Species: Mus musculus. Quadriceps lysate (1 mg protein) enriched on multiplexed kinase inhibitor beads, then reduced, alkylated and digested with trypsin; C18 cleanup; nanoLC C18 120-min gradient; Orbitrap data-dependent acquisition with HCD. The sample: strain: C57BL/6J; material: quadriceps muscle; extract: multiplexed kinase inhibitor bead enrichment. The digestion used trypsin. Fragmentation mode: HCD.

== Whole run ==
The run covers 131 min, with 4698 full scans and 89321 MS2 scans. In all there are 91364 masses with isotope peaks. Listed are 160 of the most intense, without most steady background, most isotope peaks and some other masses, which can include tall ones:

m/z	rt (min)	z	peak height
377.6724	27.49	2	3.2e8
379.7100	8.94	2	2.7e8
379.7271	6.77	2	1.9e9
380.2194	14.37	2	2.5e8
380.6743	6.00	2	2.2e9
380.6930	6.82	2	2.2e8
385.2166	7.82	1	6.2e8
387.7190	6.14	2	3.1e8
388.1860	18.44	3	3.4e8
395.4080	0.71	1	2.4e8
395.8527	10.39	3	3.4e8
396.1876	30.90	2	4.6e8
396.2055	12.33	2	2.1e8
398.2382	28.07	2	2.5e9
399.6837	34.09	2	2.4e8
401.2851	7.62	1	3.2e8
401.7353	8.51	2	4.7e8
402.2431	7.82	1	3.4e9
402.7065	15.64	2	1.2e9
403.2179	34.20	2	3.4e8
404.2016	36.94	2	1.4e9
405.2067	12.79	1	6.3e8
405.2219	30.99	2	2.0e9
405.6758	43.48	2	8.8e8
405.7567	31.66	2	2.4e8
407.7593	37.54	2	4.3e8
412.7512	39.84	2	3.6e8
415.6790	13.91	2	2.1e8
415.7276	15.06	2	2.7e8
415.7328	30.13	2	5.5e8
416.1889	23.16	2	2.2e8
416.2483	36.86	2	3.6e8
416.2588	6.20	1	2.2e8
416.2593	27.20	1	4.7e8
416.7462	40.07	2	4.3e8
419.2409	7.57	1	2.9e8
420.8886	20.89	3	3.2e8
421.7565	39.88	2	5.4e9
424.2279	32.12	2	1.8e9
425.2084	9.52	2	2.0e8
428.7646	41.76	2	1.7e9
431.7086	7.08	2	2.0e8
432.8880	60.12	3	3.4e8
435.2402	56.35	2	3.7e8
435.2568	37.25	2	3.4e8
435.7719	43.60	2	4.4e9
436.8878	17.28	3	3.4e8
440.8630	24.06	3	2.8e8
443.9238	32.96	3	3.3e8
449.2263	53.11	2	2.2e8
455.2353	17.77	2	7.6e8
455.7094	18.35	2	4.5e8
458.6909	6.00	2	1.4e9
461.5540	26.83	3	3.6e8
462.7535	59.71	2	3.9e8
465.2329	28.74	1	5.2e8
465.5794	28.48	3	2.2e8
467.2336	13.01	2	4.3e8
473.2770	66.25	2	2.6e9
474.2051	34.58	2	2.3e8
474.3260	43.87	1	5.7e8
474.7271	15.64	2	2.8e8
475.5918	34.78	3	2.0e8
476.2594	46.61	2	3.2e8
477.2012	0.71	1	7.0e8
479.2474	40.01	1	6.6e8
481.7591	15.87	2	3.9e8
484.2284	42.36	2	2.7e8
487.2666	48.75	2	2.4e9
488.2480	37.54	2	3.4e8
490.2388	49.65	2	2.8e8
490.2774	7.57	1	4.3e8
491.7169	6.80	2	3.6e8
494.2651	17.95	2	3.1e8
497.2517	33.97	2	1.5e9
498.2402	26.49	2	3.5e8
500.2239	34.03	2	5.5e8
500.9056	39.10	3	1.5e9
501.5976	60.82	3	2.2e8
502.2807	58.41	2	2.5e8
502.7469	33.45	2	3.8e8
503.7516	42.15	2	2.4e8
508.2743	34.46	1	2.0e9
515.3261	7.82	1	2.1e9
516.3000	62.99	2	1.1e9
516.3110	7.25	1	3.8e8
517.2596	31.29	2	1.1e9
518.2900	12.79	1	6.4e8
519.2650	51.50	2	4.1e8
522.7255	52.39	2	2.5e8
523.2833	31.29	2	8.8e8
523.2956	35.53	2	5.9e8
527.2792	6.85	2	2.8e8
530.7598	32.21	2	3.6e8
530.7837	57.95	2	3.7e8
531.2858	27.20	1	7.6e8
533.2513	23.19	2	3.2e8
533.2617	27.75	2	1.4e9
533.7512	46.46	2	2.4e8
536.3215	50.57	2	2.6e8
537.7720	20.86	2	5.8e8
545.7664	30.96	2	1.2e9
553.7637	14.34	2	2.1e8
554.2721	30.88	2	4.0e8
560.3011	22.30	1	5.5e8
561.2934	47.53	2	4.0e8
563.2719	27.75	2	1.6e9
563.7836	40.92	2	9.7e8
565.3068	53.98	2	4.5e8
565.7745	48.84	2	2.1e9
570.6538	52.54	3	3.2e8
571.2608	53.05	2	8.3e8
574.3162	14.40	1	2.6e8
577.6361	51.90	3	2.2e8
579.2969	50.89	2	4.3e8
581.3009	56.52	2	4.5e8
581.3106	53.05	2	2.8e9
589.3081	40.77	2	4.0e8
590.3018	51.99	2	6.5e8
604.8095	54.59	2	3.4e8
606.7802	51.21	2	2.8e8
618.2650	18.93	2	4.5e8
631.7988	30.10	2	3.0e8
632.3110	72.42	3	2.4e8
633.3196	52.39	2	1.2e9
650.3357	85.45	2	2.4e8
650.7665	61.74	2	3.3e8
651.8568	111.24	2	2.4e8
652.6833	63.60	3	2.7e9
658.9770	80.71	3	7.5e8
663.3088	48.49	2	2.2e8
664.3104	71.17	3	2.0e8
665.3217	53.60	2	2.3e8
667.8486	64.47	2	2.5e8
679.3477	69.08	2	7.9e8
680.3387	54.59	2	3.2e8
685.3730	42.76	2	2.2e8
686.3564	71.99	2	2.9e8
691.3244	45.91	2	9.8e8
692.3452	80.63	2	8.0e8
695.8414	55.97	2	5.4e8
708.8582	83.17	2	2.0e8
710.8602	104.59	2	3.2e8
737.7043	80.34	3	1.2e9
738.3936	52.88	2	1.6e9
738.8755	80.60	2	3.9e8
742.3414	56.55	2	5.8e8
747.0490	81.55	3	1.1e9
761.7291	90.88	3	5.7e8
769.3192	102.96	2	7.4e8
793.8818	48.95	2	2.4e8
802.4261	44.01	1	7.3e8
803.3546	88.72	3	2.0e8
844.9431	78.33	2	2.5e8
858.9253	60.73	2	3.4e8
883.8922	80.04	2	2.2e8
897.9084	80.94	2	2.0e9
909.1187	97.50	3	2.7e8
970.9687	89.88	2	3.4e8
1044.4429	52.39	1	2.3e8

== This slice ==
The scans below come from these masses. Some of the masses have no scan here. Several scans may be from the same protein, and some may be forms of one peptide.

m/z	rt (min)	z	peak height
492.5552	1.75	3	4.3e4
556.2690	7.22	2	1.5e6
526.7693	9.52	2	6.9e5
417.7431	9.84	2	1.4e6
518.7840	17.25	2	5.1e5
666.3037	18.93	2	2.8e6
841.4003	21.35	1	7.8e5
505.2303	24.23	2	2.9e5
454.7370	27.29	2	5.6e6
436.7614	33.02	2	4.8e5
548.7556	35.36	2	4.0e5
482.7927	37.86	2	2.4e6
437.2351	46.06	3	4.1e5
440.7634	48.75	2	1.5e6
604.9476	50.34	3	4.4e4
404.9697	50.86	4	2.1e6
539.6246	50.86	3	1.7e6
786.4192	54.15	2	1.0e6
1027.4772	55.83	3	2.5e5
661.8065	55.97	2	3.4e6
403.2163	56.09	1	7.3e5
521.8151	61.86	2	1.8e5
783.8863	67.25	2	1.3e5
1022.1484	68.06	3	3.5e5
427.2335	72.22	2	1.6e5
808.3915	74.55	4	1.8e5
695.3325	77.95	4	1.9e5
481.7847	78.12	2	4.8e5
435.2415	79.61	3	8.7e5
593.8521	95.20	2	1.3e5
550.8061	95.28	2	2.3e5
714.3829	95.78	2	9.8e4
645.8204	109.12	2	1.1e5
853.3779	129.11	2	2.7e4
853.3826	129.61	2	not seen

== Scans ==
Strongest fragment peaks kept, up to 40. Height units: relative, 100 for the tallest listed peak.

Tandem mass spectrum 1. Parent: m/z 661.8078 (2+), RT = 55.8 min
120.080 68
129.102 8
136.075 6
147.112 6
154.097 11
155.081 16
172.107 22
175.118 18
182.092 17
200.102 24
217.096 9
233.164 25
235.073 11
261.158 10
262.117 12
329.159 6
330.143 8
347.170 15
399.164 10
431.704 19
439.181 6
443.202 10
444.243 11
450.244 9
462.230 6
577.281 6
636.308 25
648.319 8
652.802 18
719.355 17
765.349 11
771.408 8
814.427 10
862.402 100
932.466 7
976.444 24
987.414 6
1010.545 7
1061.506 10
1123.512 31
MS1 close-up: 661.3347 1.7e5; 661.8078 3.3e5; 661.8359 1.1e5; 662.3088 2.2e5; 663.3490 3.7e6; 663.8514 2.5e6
Interpretation: QAFNPEGEFQR
Estimated confidence: 99%
Annotation:
m/z 120.080: imm F
m/z 172.107: a2
m/z 175.118: y1
m/z 182.092: b2-H2O
m/z 200.102: b2
m/z 262.117: internal-FN
m/z 329.159: b3-H2O
m/z 330.143: b3-NH3
m/z 347.170: b3
m/z 431.704: y7^2
m/z 443.202: b4-H2O
m/z 450.244: y3
m/z 636.308: y5
m/z 652.802: prec-H2O^2
m/z 765.349: y6
m/z 862.402: y7
m/z 976.444: y8
m/z 1123.512: y9
Likely co-fragmented peptide: FLENVAAAETEK, charge 2, m/z 661.33; its peaks: y1 147.112, b2 261.158, y5 577.281, y6 648.319, y7 719.355, y9 932.466, y10 1061.506

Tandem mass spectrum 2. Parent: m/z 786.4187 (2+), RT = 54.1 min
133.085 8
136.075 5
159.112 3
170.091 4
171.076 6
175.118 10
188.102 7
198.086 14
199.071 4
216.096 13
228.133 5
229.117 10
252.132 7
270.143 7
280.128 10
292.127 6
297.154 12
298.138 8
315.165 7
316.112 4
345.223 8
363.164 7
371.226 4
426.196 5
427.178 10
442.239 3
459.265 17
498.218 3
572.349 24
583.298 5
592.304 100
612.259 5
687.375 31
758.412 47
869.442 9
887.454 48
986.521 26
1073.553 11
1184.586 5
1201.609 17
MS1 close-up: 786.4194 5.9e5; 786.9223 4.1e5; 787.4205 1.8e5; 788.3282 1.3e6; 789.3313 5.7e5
Interpretation: TLRQSVEADINGLR
Estimated confidence: 90%
Annotation:
m/z 175.118: y1
m/z 188.102: internal-QS-CO
m/z 198.086: internal-QS-H2O
m/z 216.096: internal-QS
m/z 228.133: internal-IN
m/z 229.117: internal-VE
m/z 297.154: internal-QSV-H2O
m/z 315.165: internal-QSV
m/z 316.112: internal-EAD
m/z 345.223: y3
m/z 442.239: y4-NH3
m/z 459.265: y4
m/z 572.349: y5
m/z 592.304: y11-H2O^2
m/z 687.375: y6
m/z 758.412: y7
m/z 869.442: y8-H2O
m/z 887.454: y8
m/z 986.521: y9
m/z 1073.553: y10
m/z 1184.586: y11-NH3
m/z 1201.609: y11

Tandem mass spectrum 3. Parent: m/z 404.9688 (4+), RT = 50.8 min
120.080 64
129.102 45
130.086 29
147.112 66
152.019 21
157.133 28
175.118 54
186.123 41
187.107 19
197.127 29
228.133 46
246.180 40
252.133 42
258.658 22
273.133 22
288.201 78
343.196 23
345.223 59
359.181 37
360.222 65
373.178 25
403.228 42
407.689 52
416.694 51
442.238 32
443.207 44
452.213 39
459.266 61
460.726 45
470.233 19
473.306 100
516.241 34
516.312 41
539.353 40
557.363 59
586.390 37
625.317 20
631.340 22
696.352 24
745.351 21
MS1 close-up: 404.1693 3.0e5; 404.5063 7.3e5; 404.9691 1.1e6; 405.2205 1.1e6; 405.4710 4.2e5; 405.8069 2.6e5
Interpretation: NWHHGLSAQILNVK
Estimated confidence: 99%
Annotation:
m/z 129.102: y1-H2O
m/z 130.086: y1-NH3
m/z 147.112: y1
m/z 246.180: y2
m/z 273.133: a2
m/z 343.196: y3-NH3
m/z 360.222: y3
m/z 373.178: b6^2
m/z 407.689: b7-H2O^2
m/z 416.694: b7^2
m/z 443.207: b8-H2O^2
m/z 452.213: b8^2
m/z 473.306: y4
m/z 516.241: b9^2
m/z 586.390: y5
m/z 745.351: b6

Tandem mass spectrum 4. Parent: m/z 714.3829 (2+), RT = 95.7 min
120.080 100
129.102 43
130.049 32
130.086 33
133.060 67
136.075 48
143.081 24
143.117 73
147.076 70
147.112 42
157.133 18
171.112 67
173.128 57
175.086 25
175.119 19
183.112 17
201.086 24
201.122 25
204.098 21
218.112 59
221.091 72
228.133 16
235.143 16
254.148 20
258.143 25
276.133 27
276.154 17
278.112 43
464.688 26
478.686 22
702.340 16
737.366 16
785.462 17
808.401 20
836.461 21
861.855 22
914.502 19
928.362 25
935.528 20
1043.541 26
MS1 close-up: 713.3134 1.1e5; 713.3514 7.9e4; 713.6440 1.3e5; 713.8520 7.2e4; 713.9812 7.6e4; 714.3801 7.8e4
Interpretation: LLGPQNAAAVFQAQ
Estimated confidence: 85%
Annotation:
m/z 120.080: imm F
m/z 130.049: y1-NH3
m/z 147.076: y1
m/z 201.086: y2-NH3
m/z 218.112: y2
m/z 836.461: b9
m/z 935.528: b10

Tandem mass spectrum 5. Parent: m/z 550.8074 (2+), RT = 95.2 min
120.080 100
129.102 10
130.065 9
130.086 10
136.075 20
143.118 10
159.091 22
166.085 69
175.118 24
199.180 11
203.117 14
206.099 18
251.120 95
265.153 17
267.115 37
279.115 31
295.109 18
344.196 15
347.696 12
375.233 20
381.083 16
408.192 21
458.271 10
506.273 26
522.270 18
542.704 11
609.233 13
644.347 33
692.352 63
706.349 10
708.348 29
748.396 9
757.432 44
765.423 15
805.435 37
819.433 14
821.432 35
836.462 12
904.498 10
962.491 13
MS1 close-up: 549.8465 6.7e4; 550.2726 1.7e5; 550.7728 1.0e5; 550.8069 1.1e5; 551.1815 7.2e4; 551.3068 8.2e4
Interpretation: LLGPQNAAAVF
Estimated confidence: 75%
Annotation:
m/z 120.080: imm F
m/z 166.085: y1
m/z 199.180: a2
m/z 265.153: y2
m/z 748.396: b8-NH3
m/z 765.423: b8
m/z 819.433: b9-NH3
m/z 836.462: b9

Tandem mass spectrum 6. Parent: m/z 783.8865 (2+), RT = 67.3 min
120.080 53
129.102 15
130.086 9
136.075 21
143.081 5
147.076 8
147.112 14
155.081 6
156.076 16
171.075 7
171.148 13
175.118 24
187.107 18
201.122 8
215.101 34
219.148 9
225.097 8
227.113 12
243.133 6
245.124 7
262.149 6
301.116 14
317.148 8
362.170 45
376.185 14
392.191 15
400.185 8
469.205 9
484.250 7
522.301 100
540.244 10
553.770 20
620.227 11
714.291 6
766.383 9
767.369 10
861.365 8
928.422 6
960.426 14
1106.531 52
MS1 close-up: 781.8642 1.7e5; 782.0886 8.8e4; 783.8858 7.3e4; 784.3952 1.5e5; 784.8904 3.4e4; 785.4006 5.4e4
Interpretation: DVFVPDDKEEFVK
Estimated confidence: 80%
Annotation:
m/z 120.080: imm F
m/z 129.102: y1-H2O
m/z 130.086: y1-NH3
m/z 147.112: y1
m/z 187.107: a2
m/z 215.101: b2
m/z 362.170: b3
m/z 376.185: internal-EFV
m/z 553.770: y9^2
m/z 714.291: internal-PDDKEE
m/z 1106.531: y9

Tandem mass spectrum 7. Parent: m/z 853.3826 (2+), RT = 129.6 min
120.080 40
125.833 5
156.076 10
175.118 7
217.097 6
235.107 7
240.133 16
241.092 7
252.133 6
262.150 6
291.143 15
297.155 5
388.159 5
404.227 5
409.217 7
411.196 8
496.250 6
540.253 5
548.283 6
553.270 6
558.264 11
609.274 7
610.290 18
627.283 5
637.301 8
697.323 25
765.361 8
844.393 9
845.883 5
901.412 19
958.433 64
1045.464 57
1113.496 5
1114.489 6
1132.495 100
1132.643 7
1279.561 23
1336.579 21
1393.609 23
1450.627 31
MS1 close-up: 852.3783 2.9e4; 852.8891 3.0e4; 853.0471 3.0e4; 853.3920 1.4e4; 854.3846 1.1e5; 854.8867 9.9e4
Interpretation: GS[-18.0106]LGGGYSSGGFSGGSFSR
Estimated confidence: 80%
Annotation:
m/z 120.080: imm F
m/z 175.118: y1
m/z 217.097: internal-FS-H2O
m/z 235.107: internal-FS
m/z 240.133: b3
m/z 262.150: y2
m/z 297.155: b4
m/z 409.217: y3
m/z 411.196: b6
m/z 496.250: y4
m/z 553.270: y5
m/z 610.290: y6
m/z 697.323: y7
m/z 844.393: y8
m/z 901.412: y9
m/z 958.433: y10
m/z 1045.464: y11
m/z 1114.489: y12-H2O
m/z 1132.495: y12

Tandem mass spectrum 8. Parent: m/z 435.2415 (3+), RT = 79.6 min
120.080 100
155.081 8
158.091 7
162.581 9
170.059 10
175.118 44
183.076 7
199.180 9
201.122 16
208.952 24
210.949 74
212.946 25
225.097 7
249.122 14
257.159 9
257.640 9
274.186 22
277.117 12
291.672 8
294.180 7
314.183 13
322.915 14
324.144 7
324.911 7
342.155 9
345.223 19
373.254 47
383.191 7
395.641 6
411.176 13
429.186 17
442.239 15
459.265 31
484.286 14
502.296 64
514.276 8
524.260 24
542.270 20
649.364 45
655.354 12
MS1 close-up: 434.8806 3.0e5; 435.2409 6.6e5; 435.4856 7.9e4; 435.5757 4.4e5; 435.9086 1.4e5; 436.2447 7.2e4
Interpretation: GFHSLIFEVVR
Estimated confidence: 99%
Annotation:
m/z 120.080: imm F
m/z 158.091: y1-NH3
m/z 175.118: y1
m/z 201.122: internal-SL
m/z 225.097: internal-HS
m/z 249.122: internal-FE-CO
m/z 257.159: y2-NH3
m/z 274.186: y2
m/z 277.117: internal-FE
m/z 324.144: b3-H2O
m/z 342.155: b3
m/z 373.254: y3
m/z 411.176: b4-H2O
m/z 429.186: b4
m/z 484.286: y4-H2O
m/z 502.296: y4
m/z 514.276: a5
m/z 524.260: b5-H2O
m/z 542.270: b5
m/z 649.364: y5
m/z 655.354: b6

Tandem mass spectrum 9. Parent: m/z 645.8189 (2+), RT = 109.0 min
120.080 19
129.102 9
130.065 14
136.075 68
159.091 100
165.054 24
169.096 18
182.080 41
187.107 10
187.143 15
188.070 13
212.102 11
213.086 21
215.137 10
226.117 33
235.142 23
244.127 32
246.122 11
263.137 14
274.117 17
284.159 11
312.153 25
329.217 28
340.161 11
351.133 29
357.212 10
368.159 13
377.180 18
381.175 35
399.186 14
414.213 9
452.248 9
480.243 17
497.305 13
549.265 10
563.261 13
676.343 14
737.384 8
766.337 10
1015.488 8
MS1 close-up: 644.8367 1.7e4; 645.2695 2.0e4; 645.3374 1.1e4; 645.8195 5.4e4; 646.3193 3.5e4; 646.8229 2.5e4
Interpretation: VSGLPAPDVSWY
Estimated confidence: 99%
Annotation:
m/z 136.075: imm Y
m/z 159.091: imm W
m/z 169.096: b2-H2O
m/z 182.080: y1
m/z 187.107: b2
m/z 213.086: internal-PD
m/z 226.117: b3-H2O
m/z 244.127: b3
m/z 246.122: internal-SW-CO
m/z 274.117: internal-SW
m/z 312.153: internal-PDV
m/z 329.217: a4
m/z 357.212: b4
m/z 368.159: y2
m/z 381.175: internal-PAPD
m/z 399.186: internal-PDVS
m/z 480.243: internal-PAPDV
m/z 737.384: b8
m/z 766.337: y6

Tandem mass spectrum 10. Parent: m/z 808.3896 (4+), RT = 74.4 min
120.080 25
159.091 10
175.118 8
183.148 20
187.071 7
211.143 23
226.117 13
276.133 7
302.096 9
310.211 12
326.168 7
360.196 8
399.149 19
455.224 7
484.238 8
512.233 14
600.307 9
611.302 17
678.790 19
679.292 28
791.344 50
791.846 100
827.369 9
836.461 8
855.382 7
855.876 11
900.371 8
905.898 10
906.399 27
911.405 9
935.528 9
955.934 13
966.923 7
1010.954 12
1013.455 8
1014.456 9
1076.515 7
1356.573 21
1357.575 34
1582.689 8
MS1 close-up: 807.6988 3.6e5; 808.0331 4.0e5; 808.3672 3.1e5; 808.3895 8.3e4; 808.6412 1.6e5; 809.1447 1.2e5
Interpretation: LLGPQNAAAVFQAQNSDVQDSPQHNPEQAR
Estimated confidence: 60%
Annotation:
m/z 120.080: imm F
m/z 175.118: y1
m/z 600.307: y5
m/z 836.461: b9
m/z 911.405: y16^2
m/z 935.528: b10
m/z 966.923: y17-NH3^2
m/z 1010.954: y18^2
m/z 1076.515: y9
Likely co-fragmented peptide: DADPLVTGAPGAPMDLQC[+57.0215]HDANR, charge 3, m/z 807.70; its peaks: b2 187.071, b3 302.096, y3 360.196, b4 399.149, b5 512.233, b6 611.302, y7 900.371, y8 1013.455, y11 1356.573

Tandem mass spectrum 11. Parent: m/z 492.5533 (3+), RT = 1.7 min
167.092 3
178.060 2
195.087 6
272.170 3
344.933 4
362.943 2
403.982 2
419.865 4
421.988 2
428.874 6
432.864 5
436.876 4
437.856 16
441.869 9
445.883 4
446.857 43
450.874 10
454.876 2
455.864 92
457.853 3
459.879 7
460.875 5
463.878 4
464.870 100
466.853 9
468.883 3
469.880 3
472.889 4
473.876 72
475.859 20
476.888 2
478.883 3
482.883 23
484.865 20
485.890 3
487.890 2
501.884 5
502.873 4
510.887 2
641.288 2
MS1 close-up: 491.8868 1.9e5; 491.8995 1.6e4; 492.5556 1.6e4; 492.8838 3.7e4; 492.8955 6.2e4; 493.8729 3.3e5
Interpretation: GHAGGSHSNQHQMK
Estimated confidence: 60%
Annotation:
m/z 167.092: a2
m/z 195.087: b2
m/z 641.288: y12^2

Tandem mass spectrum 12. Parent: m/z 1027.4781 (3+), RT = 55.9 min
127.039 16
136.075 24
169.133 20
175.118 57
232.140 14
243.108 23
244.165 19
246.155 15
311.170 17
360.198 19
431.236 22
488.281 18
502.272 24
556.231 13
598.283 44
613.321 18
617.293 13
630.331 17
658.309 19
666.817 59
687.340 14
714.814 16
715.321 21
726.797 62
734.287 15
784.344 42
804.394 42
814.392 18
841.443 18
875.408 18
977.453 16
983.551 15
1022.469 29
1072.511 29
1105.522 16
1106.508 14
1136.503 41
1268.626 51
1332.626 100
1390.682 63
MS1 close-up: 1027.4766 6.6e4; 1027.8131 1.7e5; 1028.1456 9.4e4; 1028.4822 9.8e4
Interpretation: IPSTVDSNYQQSSVNQPVNAM[+15.9949]SSQAANAR
Estimated confidence: 99%
Annotation:
m/z 136.075: imm Y
m/z 175.118: y1
m/z 243.108: internal-NQ
m/z 246.155: y2
m/z 311.170: internal-PVN
m/z 360.198: y3
m/z 431.236: y4
m/z 502.272: y5
m/z 613.321: b6
m/z 630.331: y6
m/z 658.309: y13-NH3^2
m/z 666.817: y13^2
m/z 804.394: y8
m/z 814.392: b8
m/z 977.453: b9
m/z 1022.469: y10
m/z 1072.511: y11-CH4SO
m/z 1105.522: b10
m/z 1136.503: y11
m/z 1268.626: y13-CH4SO
m/z 1332.626: y13

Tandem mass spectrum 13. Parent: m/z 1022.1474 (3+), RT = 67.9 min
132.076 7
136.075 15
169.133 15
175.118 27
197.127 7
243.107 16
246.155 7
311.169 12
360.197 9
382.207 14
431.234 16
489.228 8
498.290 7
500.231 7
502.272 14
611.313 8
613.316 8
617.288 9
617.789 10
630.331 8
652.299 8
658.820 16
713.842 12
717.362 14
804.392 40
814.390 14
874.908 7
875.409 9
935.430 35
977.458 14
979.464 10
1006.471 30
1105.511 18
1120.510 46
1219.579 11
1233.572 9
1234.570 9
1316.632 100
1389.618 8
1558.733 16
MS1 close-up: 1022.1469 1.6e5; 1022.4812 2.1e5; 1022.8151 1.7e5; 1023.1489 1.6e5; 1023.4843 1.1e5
Against scan 12, the neutral mass is about 15.99 Da lighter. The peaks in common include scan 12's b10, y1, y2, y3, y4, y5, y6 and y8. Moved by the same mass, divided by the ion's charge: that scan's y10 to 1006.471, y11 to 1120.510, y13 to 1316.632, y13^2 to 658.820.
Interpretation: IPSTVDSNYQQSSVNQPVNAMSSQAANAR
Estimated confidence: 99%
Annotation:
m/z 136.075: imm Y
m/z 169.133: internal-PV-CO
m/z 175.118: y1
m/z 197.127: internal-PV
m/z 243.107: internal-NQ
m/z 246.155: y2
m/z 311.169: internal-PVN
m/z 360.197: y3
m/z 382.207: internal-PVNA
m/z 431.234: y4
m/z 498.290: b5
m/z 500.231: internal-PSTVD
m/z 502.272: y5
m/z 613.316: b6
m/z 630.331: y6
m/z 658.820: y13^2
m/z 713.842: y14-H2O^2
m/z 717.362: y7
m/z 804.392: y8
m/z 814.390: b8
m/z 935.430: y9
m/z 977.458: b9
m/z 1006.471: y10
m/z 1105.511: b10
m/z 1120.510: y11
m/z 1219.579: y12
m/z 1233.572: b11
m/z 1234.570: b11 M+1
m/z 1316.632: y13
m/z 1389.618: b13-H2O
m/z 1558.733: y15

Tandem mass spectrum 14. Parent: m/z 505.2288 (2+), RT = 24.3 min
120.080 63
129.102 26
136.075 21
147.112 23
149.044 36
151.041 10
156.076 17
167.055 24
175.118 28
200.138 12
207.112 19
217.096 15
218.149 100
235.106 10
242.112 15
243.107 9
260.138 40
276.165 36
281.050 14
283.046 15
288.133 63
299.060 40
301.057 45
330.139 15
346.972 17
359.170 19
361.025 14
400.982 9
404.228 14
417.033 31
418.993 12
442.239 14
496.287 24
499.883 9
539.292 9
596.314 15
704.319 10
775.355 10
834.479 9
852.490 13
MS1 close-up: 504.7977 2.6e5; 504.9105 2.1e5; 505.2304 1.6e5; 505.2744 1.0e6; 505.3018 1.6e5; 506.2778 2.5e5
Interpretation: FSASSTVSSH
Estimated confidence: 99%
Annotation:
m/z 120.080: imm F
m/z 156.076: y1
m/z 207.112: a2
m/z 217.096: b2-H2O
m/z 235.106: b2
m/z 243.107: y2
m/z 288.133: b3-H2O
m/z 330.139: y3
m/z 704.319: y7
m/z 775.355: y8

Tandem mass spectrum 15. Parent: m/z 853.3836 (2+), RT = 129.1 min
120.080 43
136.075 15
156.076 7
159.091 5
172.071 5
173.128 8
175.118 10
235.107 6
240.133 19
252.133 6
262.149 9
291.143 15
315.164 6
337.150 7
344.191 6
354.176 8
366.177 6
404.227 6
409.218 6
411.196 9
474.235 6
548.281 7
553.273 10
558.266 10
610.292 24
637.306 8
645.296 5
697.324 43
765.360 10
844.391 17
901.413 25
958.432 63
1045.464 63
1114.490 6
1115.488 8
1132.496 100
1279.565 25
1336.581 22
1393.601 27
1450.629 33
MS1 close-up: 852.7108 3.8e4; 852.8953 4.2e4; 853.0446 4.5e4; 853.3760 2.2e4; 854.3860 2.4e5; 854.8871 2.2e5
Interpretation: GS[-18.0106]LGGGYSSGGFSGGSFSR
Estimated confidence: 50%
Annotation:
m/z 120.080: imm F
m/z 136.075: imm Y
m/z 172.071: internal-GGG
m/z 175.118: y1
m/z 235.107: internal-FS
m/z 240.133: b3
m/z 262.149: y2
m/z 354.176: b5
m/z 409.218: y3
m/z 411.196: b6
m/z 553.273: y5
m/z 610.292: y6
m/z 697.324: y7
m/z 844.391: y8
m/z 901.413: y9
m/z 958.432: y10
m/z 1045.464: y11
m/z 1114.490: y12-H2O
m/z 1115.488: y12-H2O M+1
m/z 1132.496: y12

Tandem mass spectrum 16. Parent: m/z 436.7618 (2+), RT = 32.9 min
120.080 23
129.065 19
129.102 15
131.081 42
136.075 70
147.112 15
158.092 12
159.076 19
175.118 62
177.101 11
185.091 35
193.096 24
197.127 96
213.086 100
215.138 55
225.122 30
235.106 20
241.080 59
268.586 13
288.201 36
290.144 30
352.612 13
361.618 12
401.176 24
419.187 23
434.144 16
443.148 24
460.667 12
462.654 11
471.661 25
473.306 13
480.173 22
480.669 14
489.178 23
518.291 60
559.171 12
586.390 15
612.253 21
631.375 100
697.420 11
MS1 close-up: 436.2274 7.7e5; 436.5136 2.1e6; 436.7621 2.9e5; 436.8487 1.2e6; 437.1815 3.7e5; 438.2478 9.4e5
Compared with scan 3, this peptide measures about 744.34 Da lighter. Recurring here: scan 3's y1, y4 and y5.
Interpretation: SAQILNVK
Estimated confidence: 70%
Annotation:
m/z 129.102: y1-H2O
m/z 131.081: a2
m/z 147.112: y1
m/z 159.076: b2
m/z 473.306: y4
m/z 586.390: y5
m/z 697.420: y6-NH3

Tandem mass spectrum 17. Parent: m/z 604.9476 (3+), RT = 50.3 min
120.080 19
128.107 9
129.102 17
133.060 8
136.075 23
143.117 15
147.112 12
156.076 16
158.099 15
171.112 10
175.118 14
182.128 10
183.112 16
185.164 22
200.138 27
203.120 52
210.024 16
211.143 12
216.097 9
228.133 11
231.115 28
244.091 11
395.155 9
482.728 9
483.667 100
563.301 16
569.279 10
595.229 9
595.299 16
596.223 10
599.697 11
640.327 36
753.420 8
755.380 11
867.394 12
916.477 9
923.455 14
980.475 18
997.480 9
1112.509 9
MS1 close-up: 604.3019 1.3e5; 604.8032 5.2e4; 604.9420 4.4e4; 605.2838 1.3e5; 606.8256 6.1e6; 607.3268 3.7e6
Interpretation: MVVNEGADGGQSVYHIH
Estimated confidence: 90%
Annotation:
m/z 136.075: imm Y
m/z 156.076: y1
m/z 203.120: a2
m/z 231.115: b2
m/z 244.091: internal-GAD
m/z 569.279: y4
m/z 755.380: y6
m/z 997.480: y9
m/z 1112.509: y10

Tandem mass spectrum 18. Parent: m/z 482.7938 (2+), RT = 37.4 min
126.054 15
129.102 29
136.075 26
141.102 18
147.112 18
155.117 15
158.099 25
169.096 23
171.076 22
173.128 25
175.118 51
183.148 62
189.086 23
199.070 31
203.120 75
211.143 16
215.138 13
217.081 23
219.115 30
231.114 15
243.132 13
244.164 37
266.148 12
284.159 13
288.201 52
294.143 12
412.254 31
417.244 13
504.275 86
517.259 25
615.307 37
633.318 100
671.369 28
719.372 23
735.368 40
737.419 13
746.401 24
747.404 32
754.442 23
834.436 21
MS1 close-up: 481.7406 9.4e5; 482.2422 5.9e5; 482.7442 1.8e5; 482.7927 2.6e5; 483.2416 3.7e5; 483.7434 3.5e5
Interpretation: PIQTLPAPK
Estimated confidence: 70%
Annotation:
m/z 129.102: y1-H2O
m/z 147.112: y1
m/z 183.148: a2
m/z 211.143: b2
m/z 244.164: y2
m/z 412.254: y4
m/z 737.419: y7-NH3
m/z 754.442: y7

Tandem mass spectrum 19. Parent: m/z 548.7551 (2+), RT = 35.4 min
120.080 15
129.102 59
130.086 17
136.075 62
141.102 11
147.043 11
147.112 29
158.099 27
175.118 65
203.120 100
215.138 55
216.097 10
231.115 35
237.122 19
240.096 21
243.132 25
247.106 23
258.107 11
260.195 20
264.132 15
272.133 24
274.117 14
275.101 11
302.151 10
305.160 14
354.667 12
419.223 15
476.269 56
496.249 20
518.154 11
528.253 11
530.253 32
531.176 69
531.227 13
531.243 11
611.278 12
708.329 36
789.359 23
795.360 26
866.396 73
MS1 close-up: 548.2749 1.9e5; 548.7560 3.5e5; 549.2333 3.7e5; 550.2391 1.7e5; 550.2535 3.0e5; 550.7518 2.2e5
Interpretation: MVASPDSYAR
Estimated confidence: 99%
Annotation:
m/z 136.075: imm Y
m/z 175.118: y1
m/z 203.120: a2
m/z 231.115: b2
m/z 302.151: b3
m/z 354.667: y6^2
m/z 496.249: y4
m/z 611.278: y5
m/z 708.329: y6
m/z 795.360: y7
m/z 866.396: y8

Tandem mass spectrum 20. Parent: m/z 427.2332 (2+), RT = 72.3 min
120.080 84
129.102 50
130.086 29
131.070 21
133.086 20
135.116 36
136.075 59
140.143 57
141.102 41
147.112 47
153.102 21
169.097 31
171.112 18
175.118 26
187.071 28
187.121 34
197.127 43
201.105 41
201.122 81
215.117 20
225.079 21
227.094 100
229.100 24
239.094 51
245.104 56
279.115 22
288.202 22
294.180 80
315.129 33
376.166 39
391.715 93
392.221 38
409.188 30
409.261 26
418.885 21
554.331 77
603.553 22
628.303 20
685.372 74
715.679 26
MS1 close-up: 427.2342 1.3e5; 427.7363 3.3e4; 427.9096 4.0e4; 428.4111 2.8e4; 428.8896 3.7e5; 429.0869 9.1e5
Interpretation: APMFIFK
Estimated confidence: 99%
Annotation:
m/z 120.080: imm F
m/z 129.102: y1-H2O
m/z 130.086: y1-NH3
m/z 141.102: a2
m/z 147.112: y1
m/z 169.097: b2
m/z 294.180: y2
m/z 376.166: internal-PMF
m/z 391.715: y6^2
m/z 554.331: y4
m/z 685.372: y5

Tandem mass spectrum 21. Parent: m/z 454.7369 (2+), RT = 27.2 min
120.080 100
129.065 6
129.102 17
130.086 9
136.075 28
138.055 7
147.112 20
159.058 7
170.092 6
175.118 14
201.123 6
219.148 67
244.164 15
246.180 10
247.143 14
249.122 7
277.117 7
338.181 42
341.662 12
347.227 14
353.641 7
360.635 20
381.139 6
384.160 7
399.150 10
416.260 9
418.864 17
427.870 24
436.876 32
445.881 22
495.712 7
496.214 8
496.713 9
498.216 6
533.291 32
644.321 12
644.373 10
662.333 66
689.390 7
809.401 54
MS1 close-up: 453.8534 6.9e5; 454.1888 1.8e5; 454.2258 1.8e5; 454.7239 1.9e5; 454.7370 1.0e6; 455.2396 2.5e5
Interpretation: VFEGETVK
Estimated confidence: 99%
Annotation:
m/z 120.080: imm F
m/z 129.102: y1-H2O
m/z 130.086: y1-NH3
m/z 147.112: y1
m/z 201.123: internal-TV
m/z 219.148: a2
m/z 246.180: y2
m/z 247.143: b2
m/z 249.122: internal-FE-CO
m/z 277.117: internal-FE
m/z 347.227: y3
m/z 533.291: y5
m/z 644.321: y6-H2O
m/z 662.333: y6
m/z 809.401: y7

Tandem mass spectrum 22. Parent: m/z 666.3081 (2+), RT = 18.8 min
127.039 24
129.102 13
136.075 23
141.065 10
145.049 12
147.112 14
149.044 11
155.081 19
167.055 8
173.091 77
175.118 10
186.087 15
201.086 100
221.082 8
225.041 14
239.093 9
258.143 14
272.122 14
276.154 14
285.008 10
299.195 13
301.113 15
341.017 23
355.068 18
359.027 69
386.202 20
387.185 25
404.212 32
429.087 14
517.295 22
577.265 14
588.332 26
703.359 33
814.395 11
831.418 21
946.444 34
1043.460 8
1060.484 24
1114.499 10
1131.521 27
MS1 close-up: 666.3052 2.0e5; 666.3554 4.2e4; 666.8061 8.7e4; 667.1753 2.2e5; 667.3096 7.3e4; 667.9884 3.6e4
Interpretation: AEANDQDAIQEK
Estimated confidence: 99%
Annotation:
m/z 129.102: y1-H2O
m/z 147.112: y1
m/z 173.091: a2
m/z 186.087: internal-AN
m/z 201.086: b2
m/z 258.143: y2-H2O
m/z 272.122: b3
m/z 276.154: y2
m/z 301.113: internal-AND
m/z 386.202: y3-H2O
m/z 387.185: y3-NH3
m/z 404.212: y3
m/z 517.295: y4
m/z 588.332: y5
m/z 703.359: y6
m/z 814.395: y7-NH3
m/z 831.418: y7
m/z 946.444: y8
m/z 1043.460: y9-NH3
m/z 1060.484: y9
m/z 1114.499: y10-NH3
m/z 1131.521: y10

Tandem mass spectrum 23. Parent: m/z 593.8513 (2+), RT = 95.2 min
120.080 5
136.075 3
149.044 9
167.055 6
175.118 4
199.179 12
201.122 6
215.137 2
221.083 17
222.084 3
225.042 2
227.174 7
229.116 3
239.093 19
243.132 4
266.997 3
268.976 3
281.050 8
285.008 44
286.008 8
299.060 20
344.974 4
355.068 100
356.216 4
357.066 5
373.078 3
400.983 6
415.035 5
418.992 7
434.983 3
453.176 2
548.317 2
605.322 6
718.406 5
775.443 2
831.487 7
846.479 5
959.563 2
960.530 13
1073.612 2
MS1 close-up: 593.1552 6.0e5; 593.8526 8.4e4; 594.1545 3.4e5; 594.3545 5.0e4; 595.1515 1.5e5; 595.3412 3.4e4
Interpretation: LIANLNM[+15.9949]LLR
Estimated confidence: 75%
Annotation:
m/z 175.118: y1
m/z 199.179: a2
m/z 227.174: b2
m/z 548.317: y4
m/z 775.443: y6
m/z 960.530: y8
m/z 1073.612: y9

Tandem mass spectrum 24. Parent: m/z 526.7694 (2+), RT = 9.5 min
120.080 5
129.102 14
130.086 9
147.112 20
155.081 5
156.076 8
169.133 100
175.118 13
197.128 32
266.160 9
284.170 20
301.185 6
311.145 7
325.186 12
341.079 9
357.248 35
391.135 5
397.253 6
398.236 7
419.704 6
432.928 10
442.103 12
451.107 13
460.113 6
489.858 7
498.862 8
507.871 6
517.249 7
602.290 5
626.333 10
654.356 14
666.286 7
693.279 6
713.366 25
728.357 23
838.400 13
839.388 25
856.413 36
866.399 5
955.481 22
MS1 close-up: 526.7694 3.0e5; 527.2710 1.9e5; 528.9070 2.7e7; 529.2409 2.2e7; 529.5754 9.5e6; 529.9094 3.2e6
Interpretation: PVQSDELHK
Estimated confidence: 99%
Annotation:
m/z 129.102: y1-H2O
m/z 130.086: y1-NH3
m/z 147.112: y1
m/z 169.133: a2
m/z 197.128: b2
m/z 266.160: y2-H2O
m/z 284.170: y2
m/z 325.186: b3
m/z 397.253: y3
m/z 419.704: y7-H2O^2
m/z 728.357: y6
m/z 838.400: y7-H2O
m/z 839.388: y7-NH3
m/z 856.413: y7
m/z 955.481: y8

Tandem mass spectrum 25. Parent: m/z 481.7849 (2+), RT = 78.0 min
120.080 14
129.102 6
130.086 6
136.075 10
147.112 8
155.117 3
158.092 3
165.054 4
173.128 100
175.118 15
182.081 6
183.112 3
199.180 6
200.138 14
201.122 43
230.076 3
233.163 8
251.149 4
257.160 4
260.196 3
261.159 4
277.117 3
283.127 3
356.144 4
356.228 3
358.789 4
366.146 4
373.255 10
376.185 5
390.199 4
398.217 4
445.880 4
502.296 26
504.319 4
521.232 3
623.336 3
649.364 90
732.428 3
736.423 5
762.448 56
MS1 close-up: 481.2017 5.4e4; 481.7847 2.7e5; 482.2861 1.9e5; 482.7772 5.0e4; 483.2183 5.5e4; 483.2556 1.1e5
Relative to scan 8, the neutral mass is about 341.15 Da lighter. The peaks in common include scan 8's y1, y3, y4 and y5. Shifted by that mass: scan 8's b5 to 201.122 (b2 here).
Interpretation: SLIFEVVR
Estimated confidence: 99%
Annotation:
m/z 120.080: imm F
m/z 158.092: y1-NH3
m/z 173.128: a2
m/z 175.118: y1
m/z 183.112: b2-H2O
m/z 201.122: b2
m/z 233.163: internal-IF-CO
m/z 257.160: y2-NH3
m/z 261.159: internal-IF
m/z 277.117: internal-FE
m/z 356.228: y3-NH3
m/z 373.255: y3
m/z 376.185: internal-FEV
m/z 390.199: internal-IFE
m/z 502.296: y4
m/z 649.364: y5
m/z 762.448: y6

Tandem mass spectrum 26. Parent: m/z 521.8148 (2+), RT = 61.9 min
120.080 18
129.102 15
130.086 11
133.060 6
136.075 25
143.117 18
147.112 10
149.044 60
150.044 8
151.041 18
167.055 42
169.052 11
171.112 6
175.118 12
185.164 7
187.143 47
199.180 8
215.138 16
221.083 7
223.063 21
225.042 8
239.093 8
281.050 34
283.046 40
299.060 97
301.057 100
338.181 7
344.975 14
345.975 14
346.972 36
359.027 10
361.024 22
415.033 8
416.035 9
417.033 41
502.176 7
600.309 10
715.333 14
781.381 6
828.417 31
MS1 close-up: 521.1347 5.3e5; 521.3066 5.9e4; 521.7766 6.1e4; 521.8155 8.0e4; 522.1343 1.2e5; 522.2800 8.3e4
Interpretation: unknown

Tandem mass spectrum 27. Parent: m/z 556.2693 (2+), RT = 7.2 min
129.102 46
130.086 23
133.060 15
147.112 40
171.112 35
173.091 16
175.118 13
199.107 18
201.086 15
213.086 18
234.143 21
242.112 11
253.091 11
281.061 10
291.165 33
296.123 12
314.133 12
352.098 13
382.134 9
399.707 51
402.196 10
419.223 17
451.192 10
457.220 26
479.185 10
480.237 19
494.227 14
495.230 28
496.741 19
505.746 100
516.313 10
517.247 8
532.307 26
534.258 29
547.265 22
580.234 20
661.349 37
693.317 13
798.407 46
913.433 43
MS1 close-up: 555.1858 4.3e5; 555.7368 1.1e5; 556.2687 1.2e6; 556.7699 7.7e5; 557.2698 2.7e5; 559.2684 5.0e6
Interpretation: TPDHEIQGSK
Estimated confidence: 99%
Annotation:
m/z 129.102: y1-H2O
m/z 130.086: y1-NH3
m/z 147.112: y1
m/z 171.112: a2
m/z 199.107: b2
m/z 213.086: internal-PD
m/z 234.143: y2
m/z 253.091: internal-DH
m/z 291.165: y3
m/z 296.123: b3-H2O
m/z 314.133: b3
m/z 382.134: internal-DHE
m/z 399.707: y7^2
m/z 402.196: y4-NH3
m/z 419.223: y4
m/z 451.192: b4
m/z 457.220: y8^2
m/z 479.185: internal-PDHE
m/z 496.741: y9-H2O^2
m/z 505.746: y9^2
m/z 532.307: y5
m/z 547.265: prec-H2O^2
m/z 580.234: b5
m/z 661.349: y6
m/z 693.317: b6
m/z 798.407: y7
m/z 913.433: y8

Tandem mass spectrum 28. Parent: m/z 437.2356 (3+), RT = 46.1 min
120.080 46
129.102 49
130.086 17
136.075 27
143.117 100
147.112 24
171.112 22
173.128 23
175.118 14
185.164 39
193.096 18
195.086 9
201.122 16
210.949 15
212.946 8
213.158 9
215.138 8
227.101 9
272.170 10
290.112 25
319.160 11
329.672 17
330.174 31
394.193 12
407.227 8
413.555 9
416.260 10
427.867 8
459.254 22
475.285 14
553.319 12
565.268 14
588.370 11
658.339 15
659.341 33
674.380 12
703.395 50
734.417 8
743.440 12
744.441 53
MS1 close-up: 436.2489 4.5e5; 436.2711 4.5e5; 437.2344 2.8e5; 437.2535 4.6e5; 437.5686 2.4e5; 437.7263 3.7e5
Interpretation: APM[+15.9949]FIFKPQSK
Estimated confidence: 90%
Annotation:
m/z 120.080: imm F
m/z 129.102: y1-H2O
m/z 130.086: y1-NH3
m/z 147.112: y1
m/z 413.555: y10^3
m/z 459.254: y4
m/z 734.417: y6

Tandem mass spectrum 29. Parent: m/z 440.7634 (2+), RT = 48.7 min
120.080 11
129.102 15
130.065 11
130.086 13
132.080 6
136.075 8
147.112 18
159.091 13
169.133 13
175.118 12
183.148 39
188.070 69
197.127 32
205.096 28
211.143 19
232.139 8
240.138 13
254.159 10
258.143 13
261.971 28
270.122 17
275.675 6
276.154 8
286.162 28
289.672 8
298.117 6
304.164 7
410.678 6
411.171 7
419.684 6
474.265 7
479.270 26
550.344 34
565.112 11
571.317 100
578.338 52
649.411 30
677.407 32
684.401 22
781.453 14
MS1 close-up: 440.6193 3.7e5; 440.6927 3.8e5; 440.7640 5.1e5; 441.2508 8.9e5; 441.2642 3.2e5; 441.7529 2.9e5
Interpretation: VPLPIEGR
Estimated confidence: 99%
Annotation:
m/z 169.133: a2
m/z 175.118: y1
m/z 197.127: b2
m/z 232.139: y2
m/z 286.162: y5^2
m/z 474.265: y4
m/z 571.317: y5
m/z 684.401: y6
m/z 781.453: y7

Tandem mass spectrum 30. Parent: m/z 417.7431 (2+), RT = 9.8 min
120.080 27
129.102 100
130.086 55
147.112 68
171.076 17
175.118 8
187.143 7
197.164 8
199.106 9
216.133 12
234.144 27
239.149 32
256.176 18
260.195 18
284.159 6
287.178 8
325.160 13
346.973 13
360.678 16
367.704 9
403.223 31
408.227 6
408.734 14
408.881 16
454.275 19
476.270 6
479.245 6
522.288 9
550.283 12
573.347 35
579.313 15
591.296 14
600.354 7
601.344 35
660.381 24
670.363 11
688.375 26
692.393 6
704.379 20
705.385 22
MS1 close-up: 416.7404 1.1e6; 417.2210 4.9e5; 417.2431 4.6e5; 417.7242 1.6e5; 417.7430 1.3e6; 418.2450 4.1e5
Interpretation: VRPTFSK
Estimated confidence: 95%
Annotation:
m/z 120.080: imm F
m/z 129.102: y1-H2O
m/z 130.086: y1-NH3
m/z 147.112: y1
m/z 199.106: internal-PT
m/z 216.133: y2-H2O
m/z 234.144: y2
m/z 239.149: b2-NH3
m/z 256.176: b2
m/z 408.734: prec-H2O^2
m/z 454.275: b4
m/z 573.347: a5
m/z 579.313: y5
m/z 601.344: b5
m/z 660.381: a6
m/z 670.363: b6-H2O
m/z 688.375: b6

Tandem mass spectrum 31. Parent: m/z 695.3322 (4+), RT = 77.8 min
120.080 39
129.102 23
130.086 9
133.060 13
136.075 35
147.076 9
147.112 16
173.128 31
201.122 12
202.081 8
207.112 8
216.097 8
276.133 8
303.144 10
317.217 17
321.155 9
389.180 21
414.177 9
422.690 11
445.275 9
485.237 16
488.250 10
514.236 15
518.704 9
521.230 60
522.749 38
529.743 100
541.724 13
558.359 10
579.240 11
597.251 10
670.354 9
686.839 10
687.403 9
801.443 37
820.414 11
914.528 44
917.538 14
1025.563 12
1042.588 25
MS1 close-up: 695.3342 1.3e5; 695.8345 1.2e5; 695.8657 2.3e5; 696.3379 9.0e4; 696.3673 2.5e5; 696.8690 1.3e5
Interpretation: YDKIEDM[+15.9949]AMMTHLHEPAVLYNLK
Estimated confidence: 60%
Annotation:
m/z 129.102: y1-H2O
m/z 130.086: y1-NH3
m/z 136.075: imm Y
m/z 147.112: y1
m/z 389.180: b3-H2O
m/z 917.538: y8

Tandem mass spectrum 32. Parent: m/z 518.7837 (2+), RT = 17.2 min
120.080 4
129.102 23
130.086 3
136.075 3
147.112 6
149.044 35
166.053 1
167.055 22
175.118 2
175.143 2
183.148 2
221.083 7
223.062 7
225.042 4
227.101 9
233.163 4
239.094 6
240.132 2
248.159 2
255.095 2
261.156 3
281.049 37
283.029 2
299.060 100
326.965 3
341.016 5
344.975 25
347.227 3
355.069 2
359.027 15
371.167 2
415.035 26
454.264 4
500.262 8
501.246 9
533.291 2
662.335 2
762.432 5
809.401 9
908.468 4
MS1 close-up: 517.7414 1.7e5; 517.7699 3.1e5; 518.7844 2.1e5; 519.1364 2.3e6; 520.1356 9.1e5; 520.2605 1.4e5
Relative to scan 21, the neutral mass is about 128.09 Da heavier. Recurring here: that scan's y1, y3, y5, y6 and y7.
Interpretation: KVFEGETVK
Estimated confidence: 90%
Annotation:
m/z 120.080: imm F
m/z 129.102: y1-H2O
m/z 130.086: y1-NH3
m/z 147.112: y1
m/z 347.227: y3
m/z 533.291: y5
m/z 662.335: y6
m/z 809.401: y7
m/z 908.468: y8

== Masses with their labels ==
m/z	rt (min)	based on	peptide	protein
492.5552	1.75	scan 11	GHAGGSHSNQHQMK (uncertain)	Dtna, if the peptide is right
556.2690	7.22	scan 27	TPDHEIQGSK	Myot
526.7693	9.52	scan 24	PVQSDELHK	Myot
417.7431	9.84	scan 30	VRPTFSK	Myot
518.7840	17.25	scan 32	KVFEGETVK	Myot
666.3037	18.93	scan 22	AEANDQDAIQEK	Myot
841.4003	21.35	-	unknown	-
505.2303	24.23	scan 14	FSASSTVSSH	Myot
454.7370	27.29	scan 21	VFEGETVK	Myot
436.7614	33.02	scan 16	SAQILNVK (uncertain)	Ldb3, if the peptide is right
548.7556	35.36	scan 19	MVASPDSYAR	Sgca
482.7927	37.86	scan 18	PIQTLPAPK (uncertain)	Myot, if the peptide is right
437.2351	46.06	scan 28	APM[+15.9949]FIFKPQSK	Myot
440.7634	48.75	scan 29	VPLPIEGR	Sgca
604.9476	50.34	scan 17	MVVNEGADGGQSVYHIH	Hint1
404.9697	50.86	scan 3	NWHHGLSAQILNVK	Ldb3
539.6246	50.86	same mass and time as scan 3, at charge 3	NWHHGLSAQILNVK	Ldb3
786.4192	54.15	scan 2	TLRQSVEADINGLR	Krt10 (or a close relative), a contaminant
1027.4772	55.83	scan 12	IPSTVDSNYQQSSVNQPVNAM[+15.9949]SSQAANAR	Myot
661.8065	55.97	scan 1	QAFNPEGEFQR	Myot
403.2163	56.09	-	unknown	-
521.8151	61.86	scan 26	unknown	-
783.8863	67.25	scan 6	DVFVPDDKEEFVK (uncertain)	Myh7, if the peptide is right
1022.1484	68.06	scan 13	IPSTVDSNYQQSSVNQPVNAMSSQAANAR	Myot
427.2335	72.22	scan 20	APMFIFK	Myot
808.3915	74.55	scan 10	LLGPQNAAAVFQAQNSDVQDSPQHNPEQAR (uncertain)	Myot, if the peptide is right
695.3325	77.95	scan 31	YDKIEDM[+15.9949]AMMTHLHEPAVLYNLK (uncertain)	Myh4 (or a close relative), if the peptide is right
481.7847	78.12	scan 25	SLIFEVVR	Myot
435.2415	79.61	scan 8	GFHSLIFEVVR	Myot
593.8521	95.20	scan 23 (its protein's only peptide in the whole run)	LIANLNM[+15.9949]LLR (uncertain)	Sympk, if the peptide is right (rests on one peptide)
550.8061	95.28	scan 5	LLGPQNAAAVF (uncertain)	Myot, if the peptide is right
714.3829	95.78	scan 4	LLGPQNAAAVFQAQ	Myot
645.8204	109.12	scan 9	VSGLPAPDVSWY	Myot
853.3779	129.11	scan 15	GS[-18.0106]LGGGYSSGGFSGGSFSR (uncertain)	Krt10 (or a close relative), a contaminant, if the peptide is right
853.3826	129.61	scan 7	GS[-18.0106]LGGGYSSGGFSGGSFSR (uncertain)	Krt10 (or a close relative), a contaminant, if the peptide is right

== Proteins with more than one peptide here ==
- Scans 1, 4, 8, 9, 12, 13, 14, 20, 21, 22, 24, 25, 27, 28, 30 and 32: 15 peptides of Myotilin (Myot, Q9JIF9). These scans cover residues 52-61, 111-139, 144-153, 188-201, 233-244, 271-282, 287-295, 302-312, 346-365, 454-460 and 473-483 of its 496 residues. Scans 5, 10 and 18 may belong here too.
- Scans 19 and 29: 2 peptides of Alpha-sarcoglycan (Sgca, P82350). These scans cover residues 185-192 and 212-221 of its 387 residues.